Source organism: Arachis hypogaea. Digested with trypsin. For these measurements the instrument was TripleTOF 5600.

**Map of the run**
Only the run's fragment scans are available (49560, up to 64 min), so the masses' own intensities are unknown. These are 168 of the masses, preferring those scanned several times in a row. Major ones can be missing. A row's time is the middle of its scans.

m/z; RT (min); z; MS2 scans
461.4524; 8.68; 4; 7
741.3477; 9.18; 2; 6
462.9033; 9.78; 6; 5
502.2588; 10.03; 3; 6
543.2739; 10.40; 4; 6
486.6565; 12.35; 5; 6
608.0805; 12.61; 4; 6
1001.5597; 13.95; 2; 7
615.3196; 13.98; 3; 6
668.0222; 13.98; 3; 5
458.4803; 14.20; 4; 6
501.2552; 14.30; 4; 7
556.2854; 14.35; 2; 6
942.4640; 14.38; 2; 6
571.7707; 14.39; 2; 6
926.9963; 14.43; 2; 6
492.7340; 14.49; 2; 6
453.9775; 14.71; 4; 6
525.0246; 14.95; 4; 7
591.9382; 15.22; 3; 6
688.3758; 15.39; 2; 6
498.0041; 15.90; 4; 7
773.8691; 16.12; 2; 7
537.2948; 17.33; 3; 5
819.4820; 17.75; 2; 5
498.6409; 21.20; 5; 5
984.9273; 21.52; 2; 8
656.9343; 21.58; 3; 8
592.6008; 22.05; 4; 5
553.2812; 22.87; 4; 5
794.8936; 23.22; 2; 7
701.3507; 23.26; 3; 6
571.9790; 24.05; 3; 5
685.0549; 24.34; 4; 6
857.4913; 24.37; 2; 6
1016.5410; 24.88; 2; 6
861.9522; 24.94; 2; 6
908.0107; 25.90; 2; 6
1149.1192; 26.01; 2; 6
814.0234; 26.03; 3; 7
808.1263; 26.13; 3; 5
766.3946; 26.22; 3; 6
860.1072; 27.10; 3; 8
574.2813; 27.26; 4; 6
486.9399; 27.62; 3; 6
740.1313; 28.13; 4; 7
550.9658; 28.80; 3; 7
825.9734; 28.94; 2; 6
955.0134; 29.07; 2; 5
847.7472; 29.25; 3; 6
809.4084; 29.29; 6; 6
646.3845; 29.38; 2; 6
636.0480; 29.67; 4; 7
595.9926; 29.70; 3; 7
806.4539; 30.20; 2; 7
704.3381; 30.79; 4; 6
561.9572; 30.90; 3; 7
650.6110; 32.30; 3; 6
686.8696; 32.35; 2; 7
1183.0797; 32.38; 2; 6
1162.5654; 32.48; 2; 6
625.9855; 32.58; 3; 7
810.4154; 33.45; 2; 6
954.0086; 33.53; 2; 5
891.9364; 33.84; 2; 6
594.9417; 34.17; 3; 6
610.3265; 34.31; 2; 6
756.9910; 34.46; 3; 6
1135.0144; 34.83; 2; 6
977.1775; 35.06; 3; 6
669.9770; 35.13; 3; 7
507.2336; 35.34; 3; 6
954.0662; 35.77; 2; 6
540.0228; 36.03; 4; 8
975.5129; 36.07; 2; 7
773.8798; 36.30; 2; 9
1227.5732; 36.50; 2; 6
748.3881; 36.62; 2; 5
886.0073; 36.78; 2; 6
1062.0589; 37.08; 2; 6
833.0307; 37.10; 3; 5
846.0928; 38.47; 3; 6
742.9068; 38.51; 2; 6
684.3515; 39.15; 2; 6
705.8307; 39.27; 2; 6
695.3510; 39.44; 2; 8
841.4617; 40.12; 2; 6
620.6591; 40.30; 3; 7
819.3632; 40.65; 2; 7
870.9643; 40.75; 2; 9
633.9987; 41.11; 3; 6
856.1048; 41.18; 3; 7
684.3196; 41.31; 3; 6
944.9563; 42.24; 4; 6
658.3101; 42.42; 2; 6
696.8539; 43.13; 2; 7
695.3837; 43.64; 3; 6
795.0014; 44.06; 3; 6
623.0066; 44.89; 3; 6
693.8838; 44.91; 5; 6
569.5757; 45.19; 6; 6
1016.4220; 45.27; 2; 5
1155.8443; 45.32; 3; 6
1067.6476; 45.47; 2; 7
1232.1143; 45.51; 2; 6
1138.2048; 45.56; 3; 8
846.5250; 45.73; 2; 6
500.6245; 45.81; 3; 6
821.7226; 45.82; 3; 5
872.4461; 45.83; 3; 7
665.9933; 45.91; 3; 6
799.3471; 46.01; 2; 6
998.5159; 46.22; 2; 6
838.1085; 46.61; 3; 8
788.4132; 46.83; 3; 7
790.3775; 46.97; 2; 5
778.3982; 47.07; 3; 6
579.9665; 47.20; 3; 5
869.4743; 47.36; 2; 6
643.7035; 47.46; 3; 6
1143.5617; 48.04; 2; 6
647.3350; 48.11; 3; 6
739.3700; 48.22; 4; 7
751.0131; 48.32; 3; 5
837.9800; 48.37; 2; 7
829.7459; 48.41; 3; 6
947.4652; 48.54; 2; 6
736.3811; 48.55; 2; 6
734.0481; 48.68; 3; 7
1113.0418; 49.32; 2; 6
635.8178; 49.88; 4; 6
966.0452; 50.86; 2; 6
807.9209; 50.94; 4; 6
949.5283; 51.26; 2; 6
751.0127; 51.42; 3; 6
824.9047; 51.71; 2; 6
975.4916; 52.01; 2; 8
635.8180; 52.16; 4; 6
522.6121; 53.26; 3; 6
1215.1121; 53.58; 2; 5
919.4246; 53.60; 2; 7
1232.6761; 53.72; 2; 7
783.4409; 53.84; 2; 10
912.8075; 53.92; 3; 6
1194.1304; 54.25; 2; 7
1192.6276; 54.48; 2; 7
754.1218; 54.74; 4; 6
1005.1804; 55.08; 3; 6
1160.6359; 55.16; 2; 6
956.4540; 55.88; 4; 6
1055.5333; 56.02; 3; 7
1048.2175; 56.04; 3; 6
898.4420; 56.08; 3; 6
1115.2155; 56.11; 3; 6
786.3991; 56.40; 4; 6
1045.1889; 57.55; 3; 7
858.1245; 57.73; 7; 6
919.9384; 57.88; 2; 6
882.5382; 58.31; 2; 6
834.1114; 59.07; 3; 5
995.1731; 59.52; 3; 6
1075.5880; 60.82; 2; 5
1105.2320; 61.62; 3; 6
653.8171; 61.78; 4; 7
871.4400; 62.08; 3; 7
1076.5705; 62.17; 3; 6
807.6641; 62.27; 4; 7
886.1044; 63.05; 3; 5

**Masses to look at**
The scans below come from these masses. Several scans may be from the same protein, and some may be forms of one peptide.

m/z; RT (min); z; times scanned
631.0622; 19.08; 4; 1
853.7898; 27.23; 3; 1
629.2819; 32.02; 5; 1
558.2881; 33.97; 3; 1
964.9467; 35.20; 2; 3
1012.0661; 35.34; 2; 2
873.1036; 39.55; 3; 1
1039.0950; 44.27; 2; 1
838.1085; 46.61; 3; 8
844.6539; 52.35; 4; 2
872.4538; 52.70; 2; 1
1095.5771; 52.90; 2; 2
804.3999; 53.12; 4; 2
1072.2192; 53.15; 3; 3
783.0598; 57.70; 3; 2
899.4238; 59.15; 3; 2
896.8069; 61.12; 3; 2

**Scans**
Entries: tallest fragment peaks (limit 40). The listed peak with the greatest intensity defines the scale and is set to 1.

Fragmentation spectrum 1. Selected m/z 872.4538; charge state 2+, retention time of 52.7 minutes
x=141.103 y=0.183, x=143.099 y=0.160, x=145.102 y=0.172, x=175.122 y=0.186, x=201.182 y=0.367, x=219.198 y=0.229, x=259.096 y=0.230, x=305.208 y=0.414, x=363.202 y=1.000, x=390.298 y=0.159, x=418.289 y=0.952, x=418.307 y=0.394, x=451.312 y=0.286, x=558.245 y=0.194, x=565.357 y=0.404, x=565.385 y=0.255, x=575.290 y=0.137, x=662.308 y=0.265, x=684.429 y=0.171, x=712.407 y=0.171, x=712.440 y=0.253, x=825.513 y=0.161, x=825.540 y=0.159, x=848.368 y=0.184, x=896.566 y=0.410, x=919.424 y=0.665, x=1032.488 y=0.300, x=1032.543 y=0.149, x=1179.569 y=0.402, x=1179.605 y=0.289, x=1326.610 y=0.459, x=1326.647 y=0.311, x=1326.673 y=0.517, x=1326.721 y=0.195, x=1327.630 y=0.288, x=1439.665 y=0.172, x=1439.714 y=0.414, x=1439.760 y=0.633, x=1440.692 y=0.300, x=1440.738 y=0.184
Explained peaks: 175.12 y1 +R, 363.20 y3 +TS, 575.29 y5 +PD, 662.31 y6 +S, 848.37 y7 +W, 919.42 y8 +A, 1032.49 y9 +I, 1179.57 y10 +F, 1326.65 y11 +F, 418.29 b1 +(itraq8)-I, 565.36 b2 +F, 712.44 b3 +F, 825.51 b4 +I, 896.57 b5 +A, 558.25 y5-NH3, 390.30 a1, 684.43 a3, 305.21 tag ion, 1327.63 y11 iso1
Assignment: (itraq8)-IFFIAWSPDTSR 0.99
Source protein: ADF-H domain-containing protein (Ahy_B03g061643, A0A444ZRA0)

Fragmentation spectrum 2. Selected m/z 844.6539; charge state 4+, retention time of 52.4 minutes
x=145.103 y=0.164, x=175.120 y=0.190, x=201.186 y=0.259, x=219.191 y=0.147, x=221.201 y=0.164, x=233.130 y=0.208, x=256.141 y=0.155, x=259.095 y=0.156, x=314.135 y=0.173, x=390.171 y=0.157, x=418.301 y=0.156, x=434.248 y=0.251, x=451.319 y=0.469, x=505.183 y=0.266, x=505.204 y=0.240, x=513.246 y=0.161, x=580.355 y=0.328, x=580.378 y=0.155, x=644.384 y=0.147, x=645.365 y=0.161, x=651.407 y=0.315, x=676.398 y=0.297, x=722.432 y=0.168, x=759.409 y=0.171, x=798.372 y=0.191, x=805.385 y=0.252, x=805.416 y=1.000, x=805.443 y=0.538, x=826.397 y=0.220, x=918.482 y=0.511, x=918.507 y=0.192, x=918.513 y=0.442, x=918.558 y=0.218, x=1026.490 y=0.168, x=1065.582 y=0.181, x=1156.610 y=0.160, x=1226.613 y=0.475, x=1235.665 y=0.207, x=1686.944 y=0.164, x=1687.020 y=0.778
Explained peaks: 451.32 y1 +K(itraq8), 580.36 y2 +E, 651.41 y3 +A, 722.43 y4 +A, 1226.61 y8, 1026.49 y16++, 434.25 b1 +(itraq8)-E, 676.40 b3 +LE, 805.42 b4 +E, 918.51 b5 +L, 1065.58 b6 +F, 1235.67 b8-H2O, 314.14 internal PES, 390.17 internal PYE, 513.25 internal PWTGA
Assignment: (itraq8)-ELEELFSTAPESPWTGAPYEDAAEK(itraq8) 0.90
Source protein: Mitochondrial Rho GTPase (DS421_19g652850, A0A6B9V6X6)

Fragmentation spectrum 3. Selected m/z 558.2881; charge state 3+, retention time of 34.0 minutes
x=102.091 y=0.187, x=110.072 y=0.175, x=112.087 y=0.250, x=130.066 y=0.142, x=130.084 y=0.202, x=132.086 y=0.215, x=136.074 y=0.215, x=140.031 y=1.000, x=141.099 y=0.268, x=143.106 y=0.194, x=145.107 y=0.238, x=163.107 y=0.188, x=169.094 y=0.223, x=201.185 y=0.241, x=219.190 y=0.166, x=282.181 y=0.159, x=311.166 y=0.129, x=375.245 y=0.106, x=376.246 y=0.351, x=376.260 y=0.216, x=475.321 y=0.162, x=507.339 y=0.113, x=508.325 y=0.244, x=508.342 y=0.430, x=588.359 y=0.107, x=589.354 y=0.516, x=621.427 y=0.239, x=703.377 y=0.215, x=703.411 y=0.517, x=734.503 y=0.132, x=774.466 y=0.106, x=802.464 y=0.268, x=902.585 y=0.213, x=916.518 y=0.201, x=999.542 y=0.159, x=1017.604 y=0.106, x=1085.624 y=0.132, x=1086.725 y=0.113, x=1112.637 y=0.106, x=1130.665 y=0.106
Explained peaks: none made
Assignment: unassigned

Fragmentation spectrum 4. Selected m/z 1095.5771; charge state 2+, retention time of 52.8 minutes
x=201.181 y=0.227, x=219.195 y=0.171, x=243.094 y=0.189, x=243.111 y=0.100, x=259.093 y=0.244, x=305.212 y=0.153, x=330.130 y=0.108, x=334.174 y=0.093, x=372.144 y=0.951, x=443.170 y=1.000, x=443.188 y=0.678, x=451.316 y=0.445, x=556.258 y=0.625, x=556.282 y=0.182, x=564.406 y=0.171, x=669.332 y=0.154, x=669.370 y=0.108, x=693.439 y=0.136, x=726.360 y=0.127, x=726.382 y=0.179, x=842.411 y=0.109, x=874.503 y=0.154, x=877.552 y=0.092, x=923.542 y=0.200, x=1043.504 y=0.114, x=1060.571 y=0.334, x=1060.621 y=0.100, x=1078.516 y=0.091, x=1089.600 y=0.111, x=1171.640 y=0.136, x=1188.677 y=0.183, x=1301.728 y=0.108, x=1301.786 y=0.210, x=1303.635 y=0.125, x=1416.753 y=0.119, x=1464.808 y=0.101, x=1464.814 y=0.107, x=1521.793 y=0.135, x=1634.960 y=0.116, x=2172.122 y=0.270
Explained peaks: 451.32 y1 +K(itraq8), 564.41 y2 +I, 693.44 y3 +E, 923.54 y5 +TE, 1060.57 y6 +H, 1188.68 y7 +Q, 1301.73 y8 +L, 1464.81 y9 +Y, 1521.79 y10 +G, 1634.96 y11 +L, 874.50 y12++ +I, 243.09 b2 +(ac)-AE, 372.14 b3 +E, 443.17 b4 +A, 556.26 b5 +I, 669.33 b6 +L, 726.36 b7 +G, 1171.64 y7-NH3, 259.09 internal EE, 330.13 internal EEA, 334.17 internal LGY, 305.21 tag ion
Assignment: (ac)-AEEAILGYLQHTEEIK(itraq8) 0.99
Source protein: a variant or close relative of PheRS DNA binding domain-containing protein (Ahy_B03g068108, A0A445A8P6)

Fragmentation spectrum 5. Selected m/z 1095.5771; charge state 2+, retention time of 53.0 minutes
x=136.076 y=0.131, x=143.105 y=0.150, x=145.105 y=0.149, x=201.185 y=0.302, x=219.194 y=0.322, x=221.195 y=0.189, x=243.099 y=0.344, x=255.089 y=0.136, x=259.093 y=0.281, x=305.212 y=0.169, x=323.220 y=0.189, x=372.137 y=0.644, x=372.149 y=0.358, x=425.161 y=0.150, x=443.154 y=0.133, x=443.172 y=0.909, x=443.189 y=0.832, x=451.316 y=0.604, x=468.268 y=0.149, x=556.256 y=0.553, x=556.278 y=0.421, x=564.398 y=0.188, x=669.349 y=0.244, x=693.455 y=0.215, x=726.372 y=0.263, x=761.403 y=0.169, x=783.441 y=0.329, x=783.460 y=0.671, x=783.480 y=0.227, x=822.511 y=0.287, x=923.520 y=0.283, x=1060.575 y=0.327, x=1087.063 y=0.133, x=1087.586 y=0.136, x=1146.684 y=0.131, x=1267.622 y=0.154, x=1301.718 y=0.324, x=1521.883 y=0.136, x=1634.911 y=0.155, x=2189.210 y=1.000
The same precursor as scan 4 and at about the same time. Shared peaks include scan 4's b4, b5, b7, y1, y2, y3, y6 and y8.
Explained peaks: 451.32 y1 +K(itraq8), 564.40 y2 +I, 693.46 y3 +E, 822.51 y4 +E, 923.52 y5 +T, 1060.58 y6 +H, 1301.72 y8 +LQ, 761.40 y10++ +GY, 1634.91 y11 +L, 243.10 b2 +(ac)-AE, 372.14 b3 +E, 443.17 b4 +A, 556.26 b5 +I, 669.35 b6 +L, 726.37 b7 +G, 1267.62 b11, 425.16 b4-H2O, 1087.06 precursor-NH3++, 259.09 internal EE, 136.08 Y immonium, 305.21 tag ion
Assignment: (ac)-AEEAILGYLQHTEEIK(itraq8) 0.99
Source protein: a variant or close relative of PheRS DNA binding domain-containing protein (Ahy_B03g068108, A0A445A8P6)

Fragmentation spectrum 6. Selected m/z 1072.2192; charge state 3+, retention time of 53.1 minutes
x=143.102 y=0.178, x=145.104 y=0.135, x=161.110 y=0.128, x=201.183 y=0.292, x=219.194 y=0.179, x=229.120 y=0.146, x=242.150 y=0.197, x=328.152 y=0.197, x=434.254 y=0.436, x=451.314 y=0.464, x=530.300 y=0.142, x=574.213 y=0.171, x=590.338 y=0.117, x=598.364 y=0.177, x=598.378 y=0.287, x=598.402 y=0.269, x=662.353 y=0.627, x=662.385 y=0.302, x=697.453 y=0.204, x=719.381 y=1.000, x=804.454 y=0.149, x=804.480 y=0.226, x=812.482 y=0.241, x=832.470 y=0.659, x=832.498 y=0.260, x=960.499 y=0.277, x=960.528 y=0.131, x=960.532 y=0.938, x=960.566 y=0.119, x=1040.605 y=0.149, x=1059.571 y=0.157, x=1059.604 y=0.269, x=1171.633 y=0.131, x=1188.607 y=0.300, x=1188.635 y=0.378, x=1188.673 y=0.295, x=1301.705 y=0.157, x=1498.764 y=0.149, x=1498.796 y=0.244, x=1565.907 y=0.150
Explained peaks: 451.31 y1 +K(itraq8), 598.38 y2 +F, 697.45 y3 +V, 812.48 y4 +D, 1040.61 y6 +DL, 1171.63 y7 +M, 1498.76 y10 +PTE, 434.25 b1 +(itraq8)-E, 662.35 b3 +LD, 719.38 b4 +G, 832.47 b5 +I, 960.53 b6 +Q, 1059.60 b7 +V, 1188.64 b8 +E, 1301.71 b9 +L, 804.48 a5, 229.12 internal LD, 242.15 internal IQ, 328.15 internal PTE, 574.21 internal PTEMD
Assignment: (itraq8)-ELDGIQVELQATDPTEMDLDVFK(itraq8) 0.99
Source protein: ADF-H domain-containing protein (Ahy_B03g061643, A0A444ZRA0)

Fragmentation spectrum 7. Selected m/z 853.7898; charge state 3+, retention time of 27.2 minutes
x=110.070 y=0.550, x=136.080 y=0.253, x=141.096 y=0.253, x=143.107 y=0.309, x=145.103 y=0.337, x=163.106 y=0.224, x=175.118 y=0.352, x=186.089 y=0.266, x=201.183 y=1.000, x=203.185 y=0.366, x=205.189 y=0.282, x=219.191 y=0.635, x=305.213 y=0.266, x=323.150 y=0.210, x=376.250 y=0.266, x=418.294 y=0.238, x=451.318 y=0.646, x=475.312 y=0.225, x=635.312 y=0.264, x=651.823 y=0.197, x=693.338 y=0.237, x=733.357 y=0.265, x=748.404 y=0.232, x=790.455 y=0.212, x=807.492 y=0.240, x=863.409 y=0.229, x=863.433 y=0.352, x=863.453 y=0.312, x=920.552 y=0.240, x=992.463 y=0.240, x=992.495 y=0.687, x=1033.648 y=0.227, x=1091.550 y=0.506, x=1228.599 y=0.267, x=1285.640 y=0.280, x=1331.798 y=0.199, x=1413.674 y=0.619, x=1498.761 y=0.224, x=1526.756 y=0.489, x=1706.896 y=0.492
Explained peaks: 451.32 y1 +K(itraq8), 807.49 y4 +NIE, 920.55 y5 +I, 1033.65 y6 +L, 1331.80 y9 +GQL, 635.31 b3 +(itraq8)-SEN, 748.40 b4 +L, 863.43 b5 +D, 992.50 b6 +E, 1091.55 b7 +V, 1228.60 b8 +H, 1285.64 b9 +G, 1413.67 b10 +Q, 1526.76 b11 +L, 790.46 y4-NH3, 1498.76 a11, 186.09 internal GQ, 110.07 H immonium, 305.21 tag ion
Assignment: (itraq8)-SENLDEVHGQLLINIEK(itraq8) 0.99
Source protein: Uncharacterized protein (Ahy_A01g000080, A0A445EJD7)

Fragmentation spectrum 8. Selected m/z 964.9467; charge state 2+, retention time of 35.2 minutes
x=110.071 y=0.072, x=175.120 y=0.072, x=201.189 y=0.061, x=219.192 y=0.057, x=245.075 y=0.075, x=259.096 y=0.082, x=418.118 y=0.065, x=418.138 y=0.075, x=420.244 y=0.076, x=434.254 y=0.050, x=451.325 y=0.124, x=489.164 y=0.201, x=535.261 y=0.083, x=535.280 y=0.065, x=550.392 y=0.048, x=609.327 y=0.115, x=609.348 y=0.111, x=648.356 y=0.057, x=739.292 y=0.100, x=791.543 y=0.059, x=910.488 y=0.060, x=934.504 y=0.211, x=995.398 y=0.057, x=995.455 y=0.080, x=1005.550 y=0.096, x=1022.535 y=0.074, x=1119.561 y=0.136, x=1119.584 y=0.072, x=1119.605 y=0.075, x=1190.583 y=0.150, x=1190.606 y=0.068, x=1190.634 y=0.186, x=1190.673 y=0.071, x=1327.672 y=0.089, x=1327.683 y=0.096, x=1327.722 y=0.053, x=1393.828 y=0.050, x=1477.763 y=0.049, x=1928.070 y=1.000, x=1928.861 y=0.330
Explained peaks: 175.12 y1 +R, 609.33 y5, 934.50 y8 +PLD, 1005.55 y9 +A, 1119.58 y10 +N, 1190.61 y11 +A, 1327.67 y12 +H, 418.12 b3 +(ac)-MED, 489.16 b4 +A, 739.29 b6 +LH, 995.40 b9 +ANA, 110.07 H immonium
Assignment: (ac)-MEDALHANAPLDYASIR 0.99
Source protein: COP1-interacting protein (Ahy_B10g104053, A0A444X4M2)

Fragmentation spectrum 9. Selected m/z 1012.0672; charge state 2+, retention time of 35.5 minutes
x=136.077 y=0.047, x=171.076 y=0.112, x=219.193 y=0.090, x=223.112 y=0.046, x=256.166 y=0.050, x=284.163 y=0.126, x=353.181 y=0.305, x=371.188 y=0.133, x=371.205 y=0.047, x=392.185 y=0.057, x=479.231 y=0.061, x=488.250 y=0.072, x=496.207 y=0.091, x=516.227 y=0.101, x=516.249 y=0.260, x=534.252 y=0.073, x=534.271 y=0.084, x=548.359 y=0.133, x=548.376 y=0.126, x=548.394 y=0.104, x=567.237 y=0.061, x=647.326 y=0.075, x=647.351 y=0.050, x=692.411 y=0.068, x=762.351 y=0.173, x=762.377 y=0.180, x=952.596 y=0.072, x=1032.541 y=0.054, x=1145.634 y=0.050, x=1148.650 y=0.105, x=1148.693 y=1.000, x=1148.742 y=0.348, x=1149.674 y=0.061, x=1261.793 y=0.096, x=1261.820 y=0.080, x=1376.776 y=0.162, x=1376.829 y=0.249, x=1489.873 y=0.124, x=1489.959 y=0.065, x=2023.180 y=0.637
Explained peaks: 548.38 y2 +PK(itraq8), 1032.54 b7, 1145.63 b8 +L
Assignment: (itraq8)-PSNNTTILGC(cam)IPK(itraq8) 0.85

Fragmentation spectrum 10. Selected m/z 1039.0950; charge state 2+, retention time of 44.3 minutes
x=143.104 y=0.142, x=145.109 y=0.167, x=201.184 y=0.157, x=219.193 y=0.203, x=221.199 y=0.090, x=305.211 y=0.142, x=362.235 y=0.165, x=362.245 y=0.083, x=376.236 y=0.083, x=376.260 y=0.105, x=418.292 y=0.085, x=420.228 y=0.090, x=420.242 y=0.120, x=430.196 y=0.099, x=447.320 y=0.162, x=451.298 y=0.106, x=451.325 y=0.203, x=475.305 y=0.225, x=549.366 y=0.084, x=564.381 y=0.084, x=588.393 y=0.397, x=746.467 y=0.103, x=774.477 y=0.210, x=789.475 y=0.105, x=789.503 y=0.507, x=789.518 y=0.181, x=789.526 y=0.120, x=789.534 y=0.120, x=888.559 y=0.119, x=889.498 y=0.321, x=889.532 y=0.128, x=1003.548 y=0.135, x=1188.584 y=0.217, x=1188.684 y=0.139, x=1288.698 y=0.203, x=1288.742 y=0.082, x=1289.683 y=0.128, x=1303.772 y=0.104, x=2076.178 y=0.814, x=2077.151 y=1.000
Explained peaks: 451.33 y1 +K(itraq8), 564.38 y2 +L, 789.52 y4 +PQ, 888.56 y5 +V, 1188.68 y7 +NW, 1303.77 y8 +N(deam), 362.24 b1 +(itraq8)-G, 475.31 b2 +I, 588.39 b3 +I, 774.48 b4 +W, 889.50 b5 +N(deam), 1003.55 b6 +N, 1288.70 b8 +WV, 447.32 a2, 305.21 tag ion, 1289.68 b8 iso1
Assignment: (itraq8)-GIIWN(deam)NWVPQLK(itraq8) 0.99
Source protein: Glycosyltransferase (Ahy_B04g073386, A0A444ZQA9)

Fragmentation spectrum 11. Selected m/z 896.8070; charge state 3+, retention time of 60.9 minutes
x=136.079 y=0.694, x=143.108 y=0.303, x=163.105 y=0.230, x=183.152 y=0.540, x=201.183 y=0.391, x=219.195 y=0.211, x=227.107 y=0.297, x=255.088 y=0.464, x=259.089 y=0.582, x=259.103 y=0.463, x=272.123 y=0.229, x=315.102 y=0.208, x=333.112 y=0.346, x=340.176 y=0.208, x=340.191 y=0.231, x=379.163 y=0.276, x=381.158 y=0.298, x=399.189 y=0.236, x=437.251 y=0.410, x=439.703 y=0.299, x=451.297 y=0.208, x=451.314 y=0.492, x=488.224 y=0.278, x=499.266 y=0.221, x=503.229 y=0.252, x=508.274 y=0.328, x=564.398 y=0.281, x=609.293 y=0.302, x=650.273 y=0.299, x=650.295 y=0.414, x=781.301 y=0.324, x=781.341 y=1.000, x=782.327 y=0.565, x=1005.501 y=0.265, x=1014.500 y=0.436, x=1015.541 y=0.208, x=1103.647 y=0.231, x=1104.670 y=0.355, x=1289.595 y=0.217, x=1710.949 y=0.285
Explained peaks: 451.31 y1 +K(itraq8), 564.40 y2 +L, 1103.65 y7, 650.30 b3 +(itraq8)-DDD, 781.34 b4 +M
Assignment: (itraq8)-DDDMPPIEAILAPLEAELK(itraq8) 0.90
Source protein: Microtubule-associated protein (Ahy_A03g010796, A0A445DNH7)

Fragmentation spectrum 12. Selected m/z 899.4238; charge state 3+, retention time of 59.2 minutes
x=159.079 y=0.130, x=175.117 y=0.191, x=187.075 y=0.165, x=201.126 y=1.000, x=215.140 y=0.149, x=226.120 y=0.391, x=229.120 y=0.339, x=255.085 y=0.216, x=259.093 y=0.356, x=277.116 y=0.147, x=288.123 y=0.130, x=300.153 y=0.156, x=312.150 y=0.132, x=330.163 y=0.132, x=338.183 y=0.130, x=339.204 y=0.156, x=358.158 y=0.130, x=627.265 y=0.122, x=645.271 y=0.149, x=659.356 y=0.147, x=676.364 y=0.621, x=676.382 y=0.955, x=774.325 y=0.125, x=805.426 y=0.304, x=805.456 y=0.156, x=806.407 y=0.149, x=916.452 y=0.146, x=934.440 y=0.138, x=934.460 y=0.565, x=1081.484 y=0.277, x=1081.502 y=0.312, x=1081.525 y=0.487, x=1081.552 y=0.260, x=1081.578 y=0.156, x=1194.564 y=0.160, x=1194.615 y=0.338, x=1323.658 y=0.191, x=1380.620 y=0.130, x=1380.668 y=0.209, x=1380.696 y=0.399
Explained peaks: 175.12 y1 +R, 338.18 y2 +Y, 676.38 y5 +PQI, 805.43 y6 +E, 934.46 y7 +E, 1081.53 y8 +F, 1194.62 y9 +L, 1323.66 y10 +E, 1380.67 y11 +G, 229.12 b2 +DL, 358.16 b3 +E, 645.27 b6 +SAE, 774.33 b7 +E, 659.36 y5-NH3, 916.45 y7-H2O, 627.27 b6-H2O, 201.13 a2, 330.16 a3, 159.08 internal SA, 187.08 internal GE, 226.12 internal PQ, 259.09 internal EE, 277.12 internal FE, 288.12 internal ESA, 300.15 internal IGE, 339.20 internal PQI
Assignment: DLESAEELSTQIGELFEEPQIYR 0.99
Source protein: Glucose-6-phosphate 1-dehydrogenase (Ahy_A01g003929, A0A445EUJ0)

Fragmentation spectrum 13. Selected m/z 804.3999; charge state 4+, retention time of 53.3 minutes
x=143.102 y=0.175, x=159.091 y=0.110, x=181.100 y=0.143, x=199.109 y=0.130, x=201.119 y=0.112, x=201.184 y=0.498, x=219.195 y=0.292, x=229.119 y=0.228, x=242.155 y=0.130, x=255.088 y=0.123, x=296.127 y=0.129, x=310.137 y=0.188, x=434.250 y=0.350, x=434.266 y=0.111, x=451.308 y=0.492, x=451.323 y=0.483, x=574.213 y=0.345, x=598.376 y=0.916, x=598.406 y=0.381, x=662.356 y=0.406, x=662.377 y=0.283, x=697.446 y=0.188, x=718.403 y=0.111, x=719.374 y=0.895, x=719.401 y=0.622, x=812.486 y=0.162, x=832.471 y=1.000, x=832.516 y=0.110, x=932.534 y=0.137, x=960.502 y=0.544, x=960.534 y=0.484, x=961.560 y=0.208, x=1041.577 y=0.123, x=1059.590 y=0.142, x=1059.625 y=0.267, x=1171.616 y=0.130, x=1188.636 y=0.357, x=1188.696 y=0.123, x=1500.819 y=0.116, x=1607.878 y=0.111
Same neutral mass as scan 6, in a different charge state and at about the same time. Shared peaks include that scan's b6, b7, b8, y1, y2, y3, y4 and y7.
Explained peaks: 451.32 y1 +K(itraq8), 598.38 y2 +F, 697.45 y3 +V, 812.49 y4 +D, 1171.62 y7 +MDL, 434.25 b1 +(itraq8)-E, 662.38 b3 +LD, 719.40 b4 +G, 832.47 b5 +I, 960.53 b6 +Q, 1059.59 b7 +V, 1188.64 b8 +E, 1500.82 b11 +LQA, 1041.58 b7-H2O, 932.53 a6, 181.10 internal PT-H2O, 199.11 internal PT, 229.12 internal LD, 574.21 internal PTEMD
Assignment: (itraq8)-ELDGIQVELQATDPTEMDLDVFK(itraq8) 0.99
Source protein: ADF-H domain-containing protein (Ahy_B03g061643, A0A444ZRA0)

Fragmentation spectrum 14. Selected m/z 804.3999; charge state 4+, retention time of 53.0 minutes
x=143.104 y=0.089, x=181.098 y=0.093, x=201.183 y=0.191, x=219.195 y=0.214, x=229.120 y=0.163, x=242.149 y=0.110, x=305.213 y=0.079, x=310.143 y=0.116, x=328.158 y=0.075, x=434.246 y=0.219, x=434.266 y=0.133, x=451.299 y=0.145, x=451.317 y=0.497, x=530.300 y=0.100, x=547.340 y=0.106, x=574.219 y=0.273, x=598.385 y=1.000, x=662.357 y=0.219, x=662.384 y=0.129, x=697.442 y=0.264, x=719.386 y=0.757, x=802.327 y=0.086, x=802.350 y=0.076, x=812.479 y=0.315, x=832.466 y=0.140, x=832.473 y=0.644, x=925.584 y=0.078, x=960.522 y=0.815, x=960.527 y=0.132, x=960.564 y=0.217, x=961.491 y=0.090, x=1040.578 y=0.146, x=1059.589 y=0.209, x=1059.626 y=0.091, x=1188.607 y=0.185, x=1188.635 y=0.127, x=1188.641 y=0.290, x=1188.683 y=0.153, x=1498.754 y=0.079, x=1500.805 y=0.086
Same precursor as scan 13 and at about the same time. The peaks in common include that scan's b6, b7, b8, b11, y1, y2, y3 and y4.
Explained peaks: 451.32 y1 +K(itraq8), 598.39 y2 +F, 697.44 y3 +V, 812.48 y4 +D, 925.58 y5 +L, 1040.58 y6 +D, 1498.75 y10, 434.25 b1 +(itraq8)-E, 547.34 b2 +L, 662.36 b3 +D, 719.39 b4 +G, 832.47 b5 +I, 960.53 b6 +Q, 1059.59 b7 +V, 1188.64 b8 +E, 1500.81 b11 +LQA, 229.12 internal LD, 242.15 internal IQ, 574.22 internal PTEMD, 305.21 tag ion
Assignment: (itraq8)-ELDGIQVELQATDPTEMDLDVFK(itraq8) 0.99
Source protein: ADF-H domain-containing protein (Ahy_B03g061643, A0A444ZRA0)

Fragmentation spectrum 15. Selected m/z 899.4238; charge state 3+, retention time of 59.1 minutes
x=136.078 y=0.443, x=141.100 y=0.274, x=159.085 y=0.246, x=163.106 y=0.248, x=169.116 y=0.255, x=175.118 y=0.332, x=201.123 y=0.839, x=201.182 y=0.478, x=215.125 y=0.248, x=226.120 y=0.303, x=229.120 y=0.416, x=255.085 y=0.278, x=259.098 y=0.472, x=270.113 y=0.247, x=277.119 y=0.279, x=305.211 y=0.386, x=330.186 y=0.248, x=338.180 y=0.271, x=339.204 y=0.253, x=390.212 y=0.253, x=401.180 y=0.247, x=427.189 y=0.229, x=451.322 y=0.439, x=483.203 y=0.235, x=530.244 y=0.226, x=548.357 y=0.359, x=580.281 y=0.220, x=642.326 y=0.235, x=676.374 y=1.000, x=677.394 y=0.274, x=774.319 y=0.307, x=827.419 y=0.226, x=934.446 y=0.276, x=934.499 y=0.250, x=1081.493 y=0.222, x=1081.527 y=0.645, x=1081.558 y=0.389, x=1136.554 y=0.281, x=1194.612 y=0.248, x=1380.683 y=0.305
Same precursor as scan 12 and at about the same time. The peaks in common include scan 12's b7, y1, y2, y5, y7, y8, y9 and y11.
Explained peaks: 175.12 y1 +R, 338.18 y2 +Y, 676.37 y5 +PQI, 934.45 y7 +EE, 1081.53 y8 +F, 1194.61 y9 +L, 1380.68 y11 +GE, 229.12 b2 +DL, 774.32 b7, 330.19 y5-NH3++, 427.19 b4-H2O, 201.12 a2, 226.12 internal PQ, 277.12 internal FE, 339.20 internal PQI, 136.08 Y immonium
Assignment: DLESAEELSTQIGELFEEPQIYR 0.90
Source protein: Glucose-6-phosphate 1-dehydrogenase (Ahy_A01g003929, A0A445EUJ0)

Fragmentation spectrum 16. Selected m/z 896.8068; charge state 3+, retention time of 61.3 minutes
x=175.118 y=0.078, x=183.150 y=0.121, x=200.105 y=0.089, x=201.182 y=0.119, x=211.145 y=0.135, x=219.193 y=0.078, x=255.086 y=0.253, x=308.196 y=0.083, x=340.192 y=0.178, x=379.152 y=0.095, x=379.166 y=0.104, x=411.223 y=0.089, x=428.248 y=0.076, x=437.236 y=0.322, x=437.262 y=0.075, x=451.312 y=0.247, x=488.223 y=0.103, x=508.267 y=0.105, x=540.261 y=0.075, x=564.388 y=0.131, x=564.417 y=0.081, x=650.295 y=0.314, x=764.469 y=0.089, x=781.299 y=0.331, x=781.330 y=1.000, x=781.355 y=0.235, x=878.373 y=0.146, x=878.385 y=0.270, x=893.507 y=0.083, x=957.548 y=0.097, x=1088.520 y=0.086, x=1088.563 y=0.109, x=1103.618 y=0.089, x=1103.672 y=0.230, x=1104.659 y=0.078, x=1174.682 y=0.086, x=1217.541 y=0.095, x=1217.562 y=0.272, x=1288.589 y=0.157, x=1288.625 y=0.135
The same precursor as scan 11 and at about the same time. Shared peaks include scan 11's b3, b4, y1, y2 and y7.
Explained peaks: 451.31 y1 +K(itraq8), 564.39 y2 +L, 764.47 y4 +AE, 893.51 y5 +E, 1103.67 y7 +PL, 1174.68 y8 +A, 650.30 b3 +(itraq8)-DDD, 781.33 b4 +M, 878.39 b5 +P, 1088.52 b7 +PI, 1217.56 b8 +E, 1288.59 b9 +A, 183.15 internal PI-CO, 211.15 internal PI, 308.20 internal PPI, 411.22 internal PIEA, 437.24 internal PPIE, 508.27 internal PPIEA, 540.26 internal PLEAE, 1104.66 y7 iso1
Assignment: (itraq8)-DDDMPPIEAILAPLEAELK(itraq8) 0.99
Source protein: Microtubule-associated protein (Ahy_A03g010796, A0A445DNH7)

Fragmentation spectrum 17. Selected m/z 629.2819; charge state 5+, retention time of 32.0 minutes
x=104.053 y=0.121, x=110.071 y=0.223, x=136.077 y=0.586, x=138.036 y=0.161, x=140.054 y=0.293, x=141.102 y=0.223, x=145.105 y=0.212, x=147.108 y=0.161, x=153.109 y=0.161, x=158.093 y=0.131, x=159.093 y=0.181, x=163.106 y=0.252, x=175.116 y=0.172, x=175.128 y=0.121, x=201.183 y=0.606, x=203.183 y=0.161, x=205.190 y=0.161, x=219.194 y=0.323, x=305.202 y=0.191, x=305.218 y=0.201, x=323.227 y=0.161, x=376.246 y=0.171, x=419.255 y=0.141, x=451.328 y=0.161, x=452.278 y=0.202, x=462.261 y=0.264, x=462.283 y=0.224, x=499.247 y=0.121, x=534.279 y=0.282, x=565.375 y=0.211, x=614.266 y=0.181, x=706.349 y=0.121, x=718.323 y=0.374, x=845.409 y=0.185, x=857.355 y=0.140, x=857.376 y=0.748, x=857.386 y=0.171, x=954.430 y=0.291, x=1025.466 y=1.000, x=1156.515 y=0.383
Explained peaks: none made
Assignment: none found

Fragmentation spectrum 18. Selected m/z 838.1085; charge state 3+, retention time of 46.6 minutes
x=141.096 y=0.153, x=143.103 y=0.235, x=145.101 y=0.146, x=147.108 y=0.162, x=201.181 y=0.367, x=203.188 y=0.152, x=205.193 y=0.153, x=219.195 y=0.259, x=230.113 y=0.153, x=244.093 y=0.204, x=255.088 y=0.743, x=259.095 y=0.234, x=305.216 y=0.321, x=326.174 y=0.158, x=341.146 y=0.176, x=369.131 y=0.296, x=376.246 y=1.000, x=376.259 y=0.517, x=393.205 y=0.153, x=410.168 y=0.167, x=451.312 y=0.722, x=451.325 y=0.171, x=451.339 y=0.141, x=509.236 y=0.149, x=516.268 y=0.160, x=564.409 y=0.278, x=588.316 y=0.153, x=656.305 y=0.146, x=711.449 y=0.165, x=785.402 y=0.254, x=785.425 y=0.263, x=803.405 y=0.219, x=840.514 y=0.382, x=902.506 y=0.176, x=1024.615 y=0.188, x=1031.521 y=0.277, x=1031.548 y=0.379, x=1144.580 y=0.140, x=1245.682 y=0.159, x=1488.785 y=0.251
Explained peaks: 451.31 y1 +K(itraq8), 564.41 y2 +L, 711.45 y3 +F, 840.51 y4 +E, 1024.62 y6 +AI, 376.25 b1 +(itraq8)-A, 588.32 b3 +PD, 803.41 b5 +QS, 902.51 b6 +V, 1031.52 b7 +E, 1144.58 b8 +L, 1245.68 b9 +T, 1488.79 b11 +NE, 785.40 b5-H2O, 244.09 internal DQ, 341.15 internal PDQ
Assignment: (itraq8)-APDQSVELTNEAIEFLK(itraq8) 0.99
Source protein: Mitochondrial Rho GTPase (DS421_19g652850, A0A6B9V6X6)

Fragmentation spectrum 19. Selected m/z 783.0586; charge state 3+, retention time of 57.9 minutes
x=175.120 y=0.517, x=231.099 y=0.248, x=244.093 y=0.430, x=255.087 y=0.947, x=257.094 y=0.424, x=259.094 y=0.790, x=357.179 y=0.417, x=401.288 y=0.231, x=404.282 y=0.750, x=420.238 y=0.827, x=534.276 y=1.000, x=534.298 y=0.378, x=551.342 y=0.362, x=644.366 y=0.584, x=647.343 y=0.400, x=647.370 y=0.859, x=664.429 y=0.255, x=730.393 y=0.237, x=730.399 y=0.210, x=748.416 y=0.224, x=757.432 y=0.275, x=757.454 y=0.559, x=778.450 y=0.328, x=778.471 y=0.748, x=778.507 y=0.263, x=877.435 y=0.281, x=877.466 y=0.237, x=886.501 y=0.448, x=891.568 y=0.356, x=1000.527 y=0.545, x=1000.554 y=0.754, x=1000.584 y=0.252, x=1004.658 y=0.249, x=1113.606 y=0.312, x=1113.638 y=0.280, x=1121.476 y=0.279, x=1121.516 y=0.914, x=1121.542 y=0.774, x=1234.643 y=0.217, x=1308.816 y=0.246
Explained peaks: 175.12 y1 +R, 401.29 y3 +II, 644.37 y5 +NE, 757.45 y6 +I, 886.50 y7 +E, 1000.55 y8 +N, 1113.64 y9 +L, 420.24 b1 +(itraq8)-D, 534.28 b2 +N, 647.37 b3 +I, 748.42 b4 +T, 877.47 b5 +E, 1121.52 b7 +ED, 1234.64 b8 +L, 730.40 b4-H2O, 231.10 internal TE, 244.09 internal NE, 259.09 internal EE, 357.18 internal LNE
Assignment: (itraq8)-DNITEEDLLNEINEIIR 0.99
Source protein: mRNA guanylyltransferase (Ahy_B02g061019, A0A445AK04)

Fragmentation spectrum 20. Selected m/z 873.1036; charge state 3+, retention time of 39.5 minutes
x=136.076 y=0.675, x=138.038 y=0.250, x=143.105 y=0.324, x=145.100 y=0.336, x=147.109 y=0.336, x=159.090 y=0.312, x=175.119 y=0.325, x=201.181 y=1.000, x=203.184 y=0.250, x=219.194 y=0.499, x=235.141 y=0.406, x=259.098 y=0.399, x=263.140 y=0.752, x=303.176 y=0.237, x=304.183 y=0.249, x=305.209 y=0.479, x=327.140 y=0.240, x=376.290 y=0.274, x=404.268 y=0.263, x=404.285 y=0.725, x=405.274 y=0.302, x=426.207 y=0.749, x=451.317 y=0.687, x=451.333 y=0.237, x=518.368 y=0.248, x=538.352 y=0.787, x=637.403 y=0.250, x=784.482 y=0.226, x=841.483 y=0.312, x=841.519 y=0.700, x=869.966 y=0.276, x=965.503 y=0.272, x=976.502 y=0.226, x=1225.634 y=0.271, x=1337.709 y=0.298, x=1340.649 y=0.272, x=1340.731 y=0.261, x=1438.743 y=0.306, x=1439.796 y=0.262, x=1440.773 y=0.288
Explained peaks: 451.32 y1 +K(itraq8), 538.35 y2 +S, 637.40 y3 +V, 784.48 y4 +F, 841.52 y5 +G, 263.14 b2 +VY, 426.21 b3 +Y, 235.14 a2, 136.08 Y immonium, 159.09 W immonium, 305.21 tag ion
Assignment: VYYVLNQPPESWSGGVGFVSK(itraq8) 0.90
Source protein: NADH-cytochrome b5 reductase (Ahy_A06g028971, A0A445CS99)

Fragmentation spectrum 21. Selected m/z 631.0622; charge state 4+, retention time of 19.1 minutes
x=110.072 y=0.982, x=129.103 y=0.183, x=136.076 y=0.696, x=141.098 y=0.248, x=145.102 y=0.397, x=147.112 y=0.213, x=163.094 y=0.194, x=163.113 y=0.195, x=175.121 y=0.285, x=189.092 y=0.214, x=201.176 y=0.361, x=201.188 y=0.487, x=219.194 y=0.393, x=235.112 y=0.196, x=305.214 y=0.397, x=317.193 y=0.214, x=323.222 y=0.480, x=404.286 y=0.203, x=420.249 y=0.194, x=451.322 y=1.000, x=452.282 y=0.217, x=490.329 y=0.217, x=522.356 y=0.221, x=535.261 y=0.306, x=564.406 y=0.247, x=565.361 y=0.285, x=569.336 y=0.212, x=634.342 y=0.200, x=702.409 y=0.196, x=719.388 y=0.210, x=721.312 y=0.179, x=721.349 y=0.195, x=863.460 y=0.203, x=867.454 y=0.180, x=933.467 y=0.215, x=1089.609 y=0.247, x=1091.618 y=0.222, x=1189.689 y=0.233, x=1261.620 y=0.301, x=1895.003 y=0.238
Explained peaks: none made
Assignment: none found

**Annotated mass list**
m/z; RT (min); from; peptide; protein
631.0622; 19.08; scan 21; not assigned; -
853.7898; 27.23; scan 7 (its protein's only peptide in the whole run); (itraq8)-SENLDEVHGQLLINIEK(itraq8); Uncharacterized protein (A0A445EJD7) (rests on one peptide)
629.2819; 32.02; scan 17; not assigned; -
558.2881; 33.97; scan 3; not assigned; -
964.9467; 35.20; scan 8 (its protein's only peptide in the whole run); (ac)-MEDALHANAPLDYASIR; COP1-interacting protein (A0A444X4M2) (rests on one peptide)
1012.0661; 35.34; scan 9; (itraq8)-PSNNTTILGC(cam)IPK(itraq8); -
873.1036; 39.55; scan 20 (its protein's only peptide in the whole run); VYYVLNQPPESWSGGVGFVSK(itraq8); NADH-cytochrome b5 reductase (A0A445CS99) (rests on one peptide)
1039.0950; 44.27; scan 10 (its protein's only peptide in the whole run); (itraq8)-GIIWN(deam)NWVPQLK(itraq8); Glycosyltransferase (A0A444ZQA9) (rests on one peptide)
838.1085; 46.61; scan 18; (itraq8)-APDQSVELTNEAIEFLK(itraq8); Mitochondrial Rho GTPase (A0A6B9V6X6)
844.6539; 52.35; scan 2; (itraq8)-ELEELFSTAPESPWTGAPYEDAAEK(itraq8); Mitochondrial Rho GTPase (A0A6B9V6X6)
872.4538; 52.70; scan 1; (itraq8)-IFFIAWSPDTSR; ADF-H domain-containing protein (A0A444ZRA0)
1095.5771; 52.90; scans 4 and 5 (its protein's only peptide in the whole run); (ac)-AEEAILGYLQHTEEIK(itraq8); a variant or close relative of PheRS DNA binding domain-containing protein (A0A445A8P6) (rests on one peptide)
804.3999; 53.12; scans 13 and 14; (itraq8)-ELDGIQVELQATDPTEMDLDVFK(itraq8); ADF-H domain-containing protein (A0A444ZRA0)
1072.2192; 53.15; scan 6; (itraq8)-ELDGIQVELQATDPTEMDLDVFK(itraq8); ADF-H domain-containing protein (A0A444ZRA0)
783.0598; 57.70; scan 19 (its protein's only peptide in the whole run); (itraq8)-DNITEEDLLNEINEIIR; mRNA guanylyltransferase (A0A445AK04) (rests on one peptide)
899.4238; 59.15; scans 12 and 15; DLESAEELSTQIGELFEEPQIYR; Glucose-6-phosphate 1-dehydrogenase (A0A445EUJ0)
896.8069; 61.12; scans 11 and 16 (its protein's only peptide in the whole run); (itraq8)-DDDMPPIEAILAPLEAELK(itraq8); Microtubule-associated protein (A0A445DNH7) (rests on one peptide)

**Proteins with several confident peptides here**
- Scans 1, 6, 13 and 14: 2 peptides of ADF-H domain-containing protein (Ahy_B03g061643, A0A444ZRA0). These scans cover residues 100-111 and 128-150 of its 154 residues.
- Scans 2 and 18: 2 peptides of Mitochondrial Rho GTPase (DS421_19g652850, A0A6B9V6X6). These scans cover residues 306-322 and 340-364 of its 671 residues.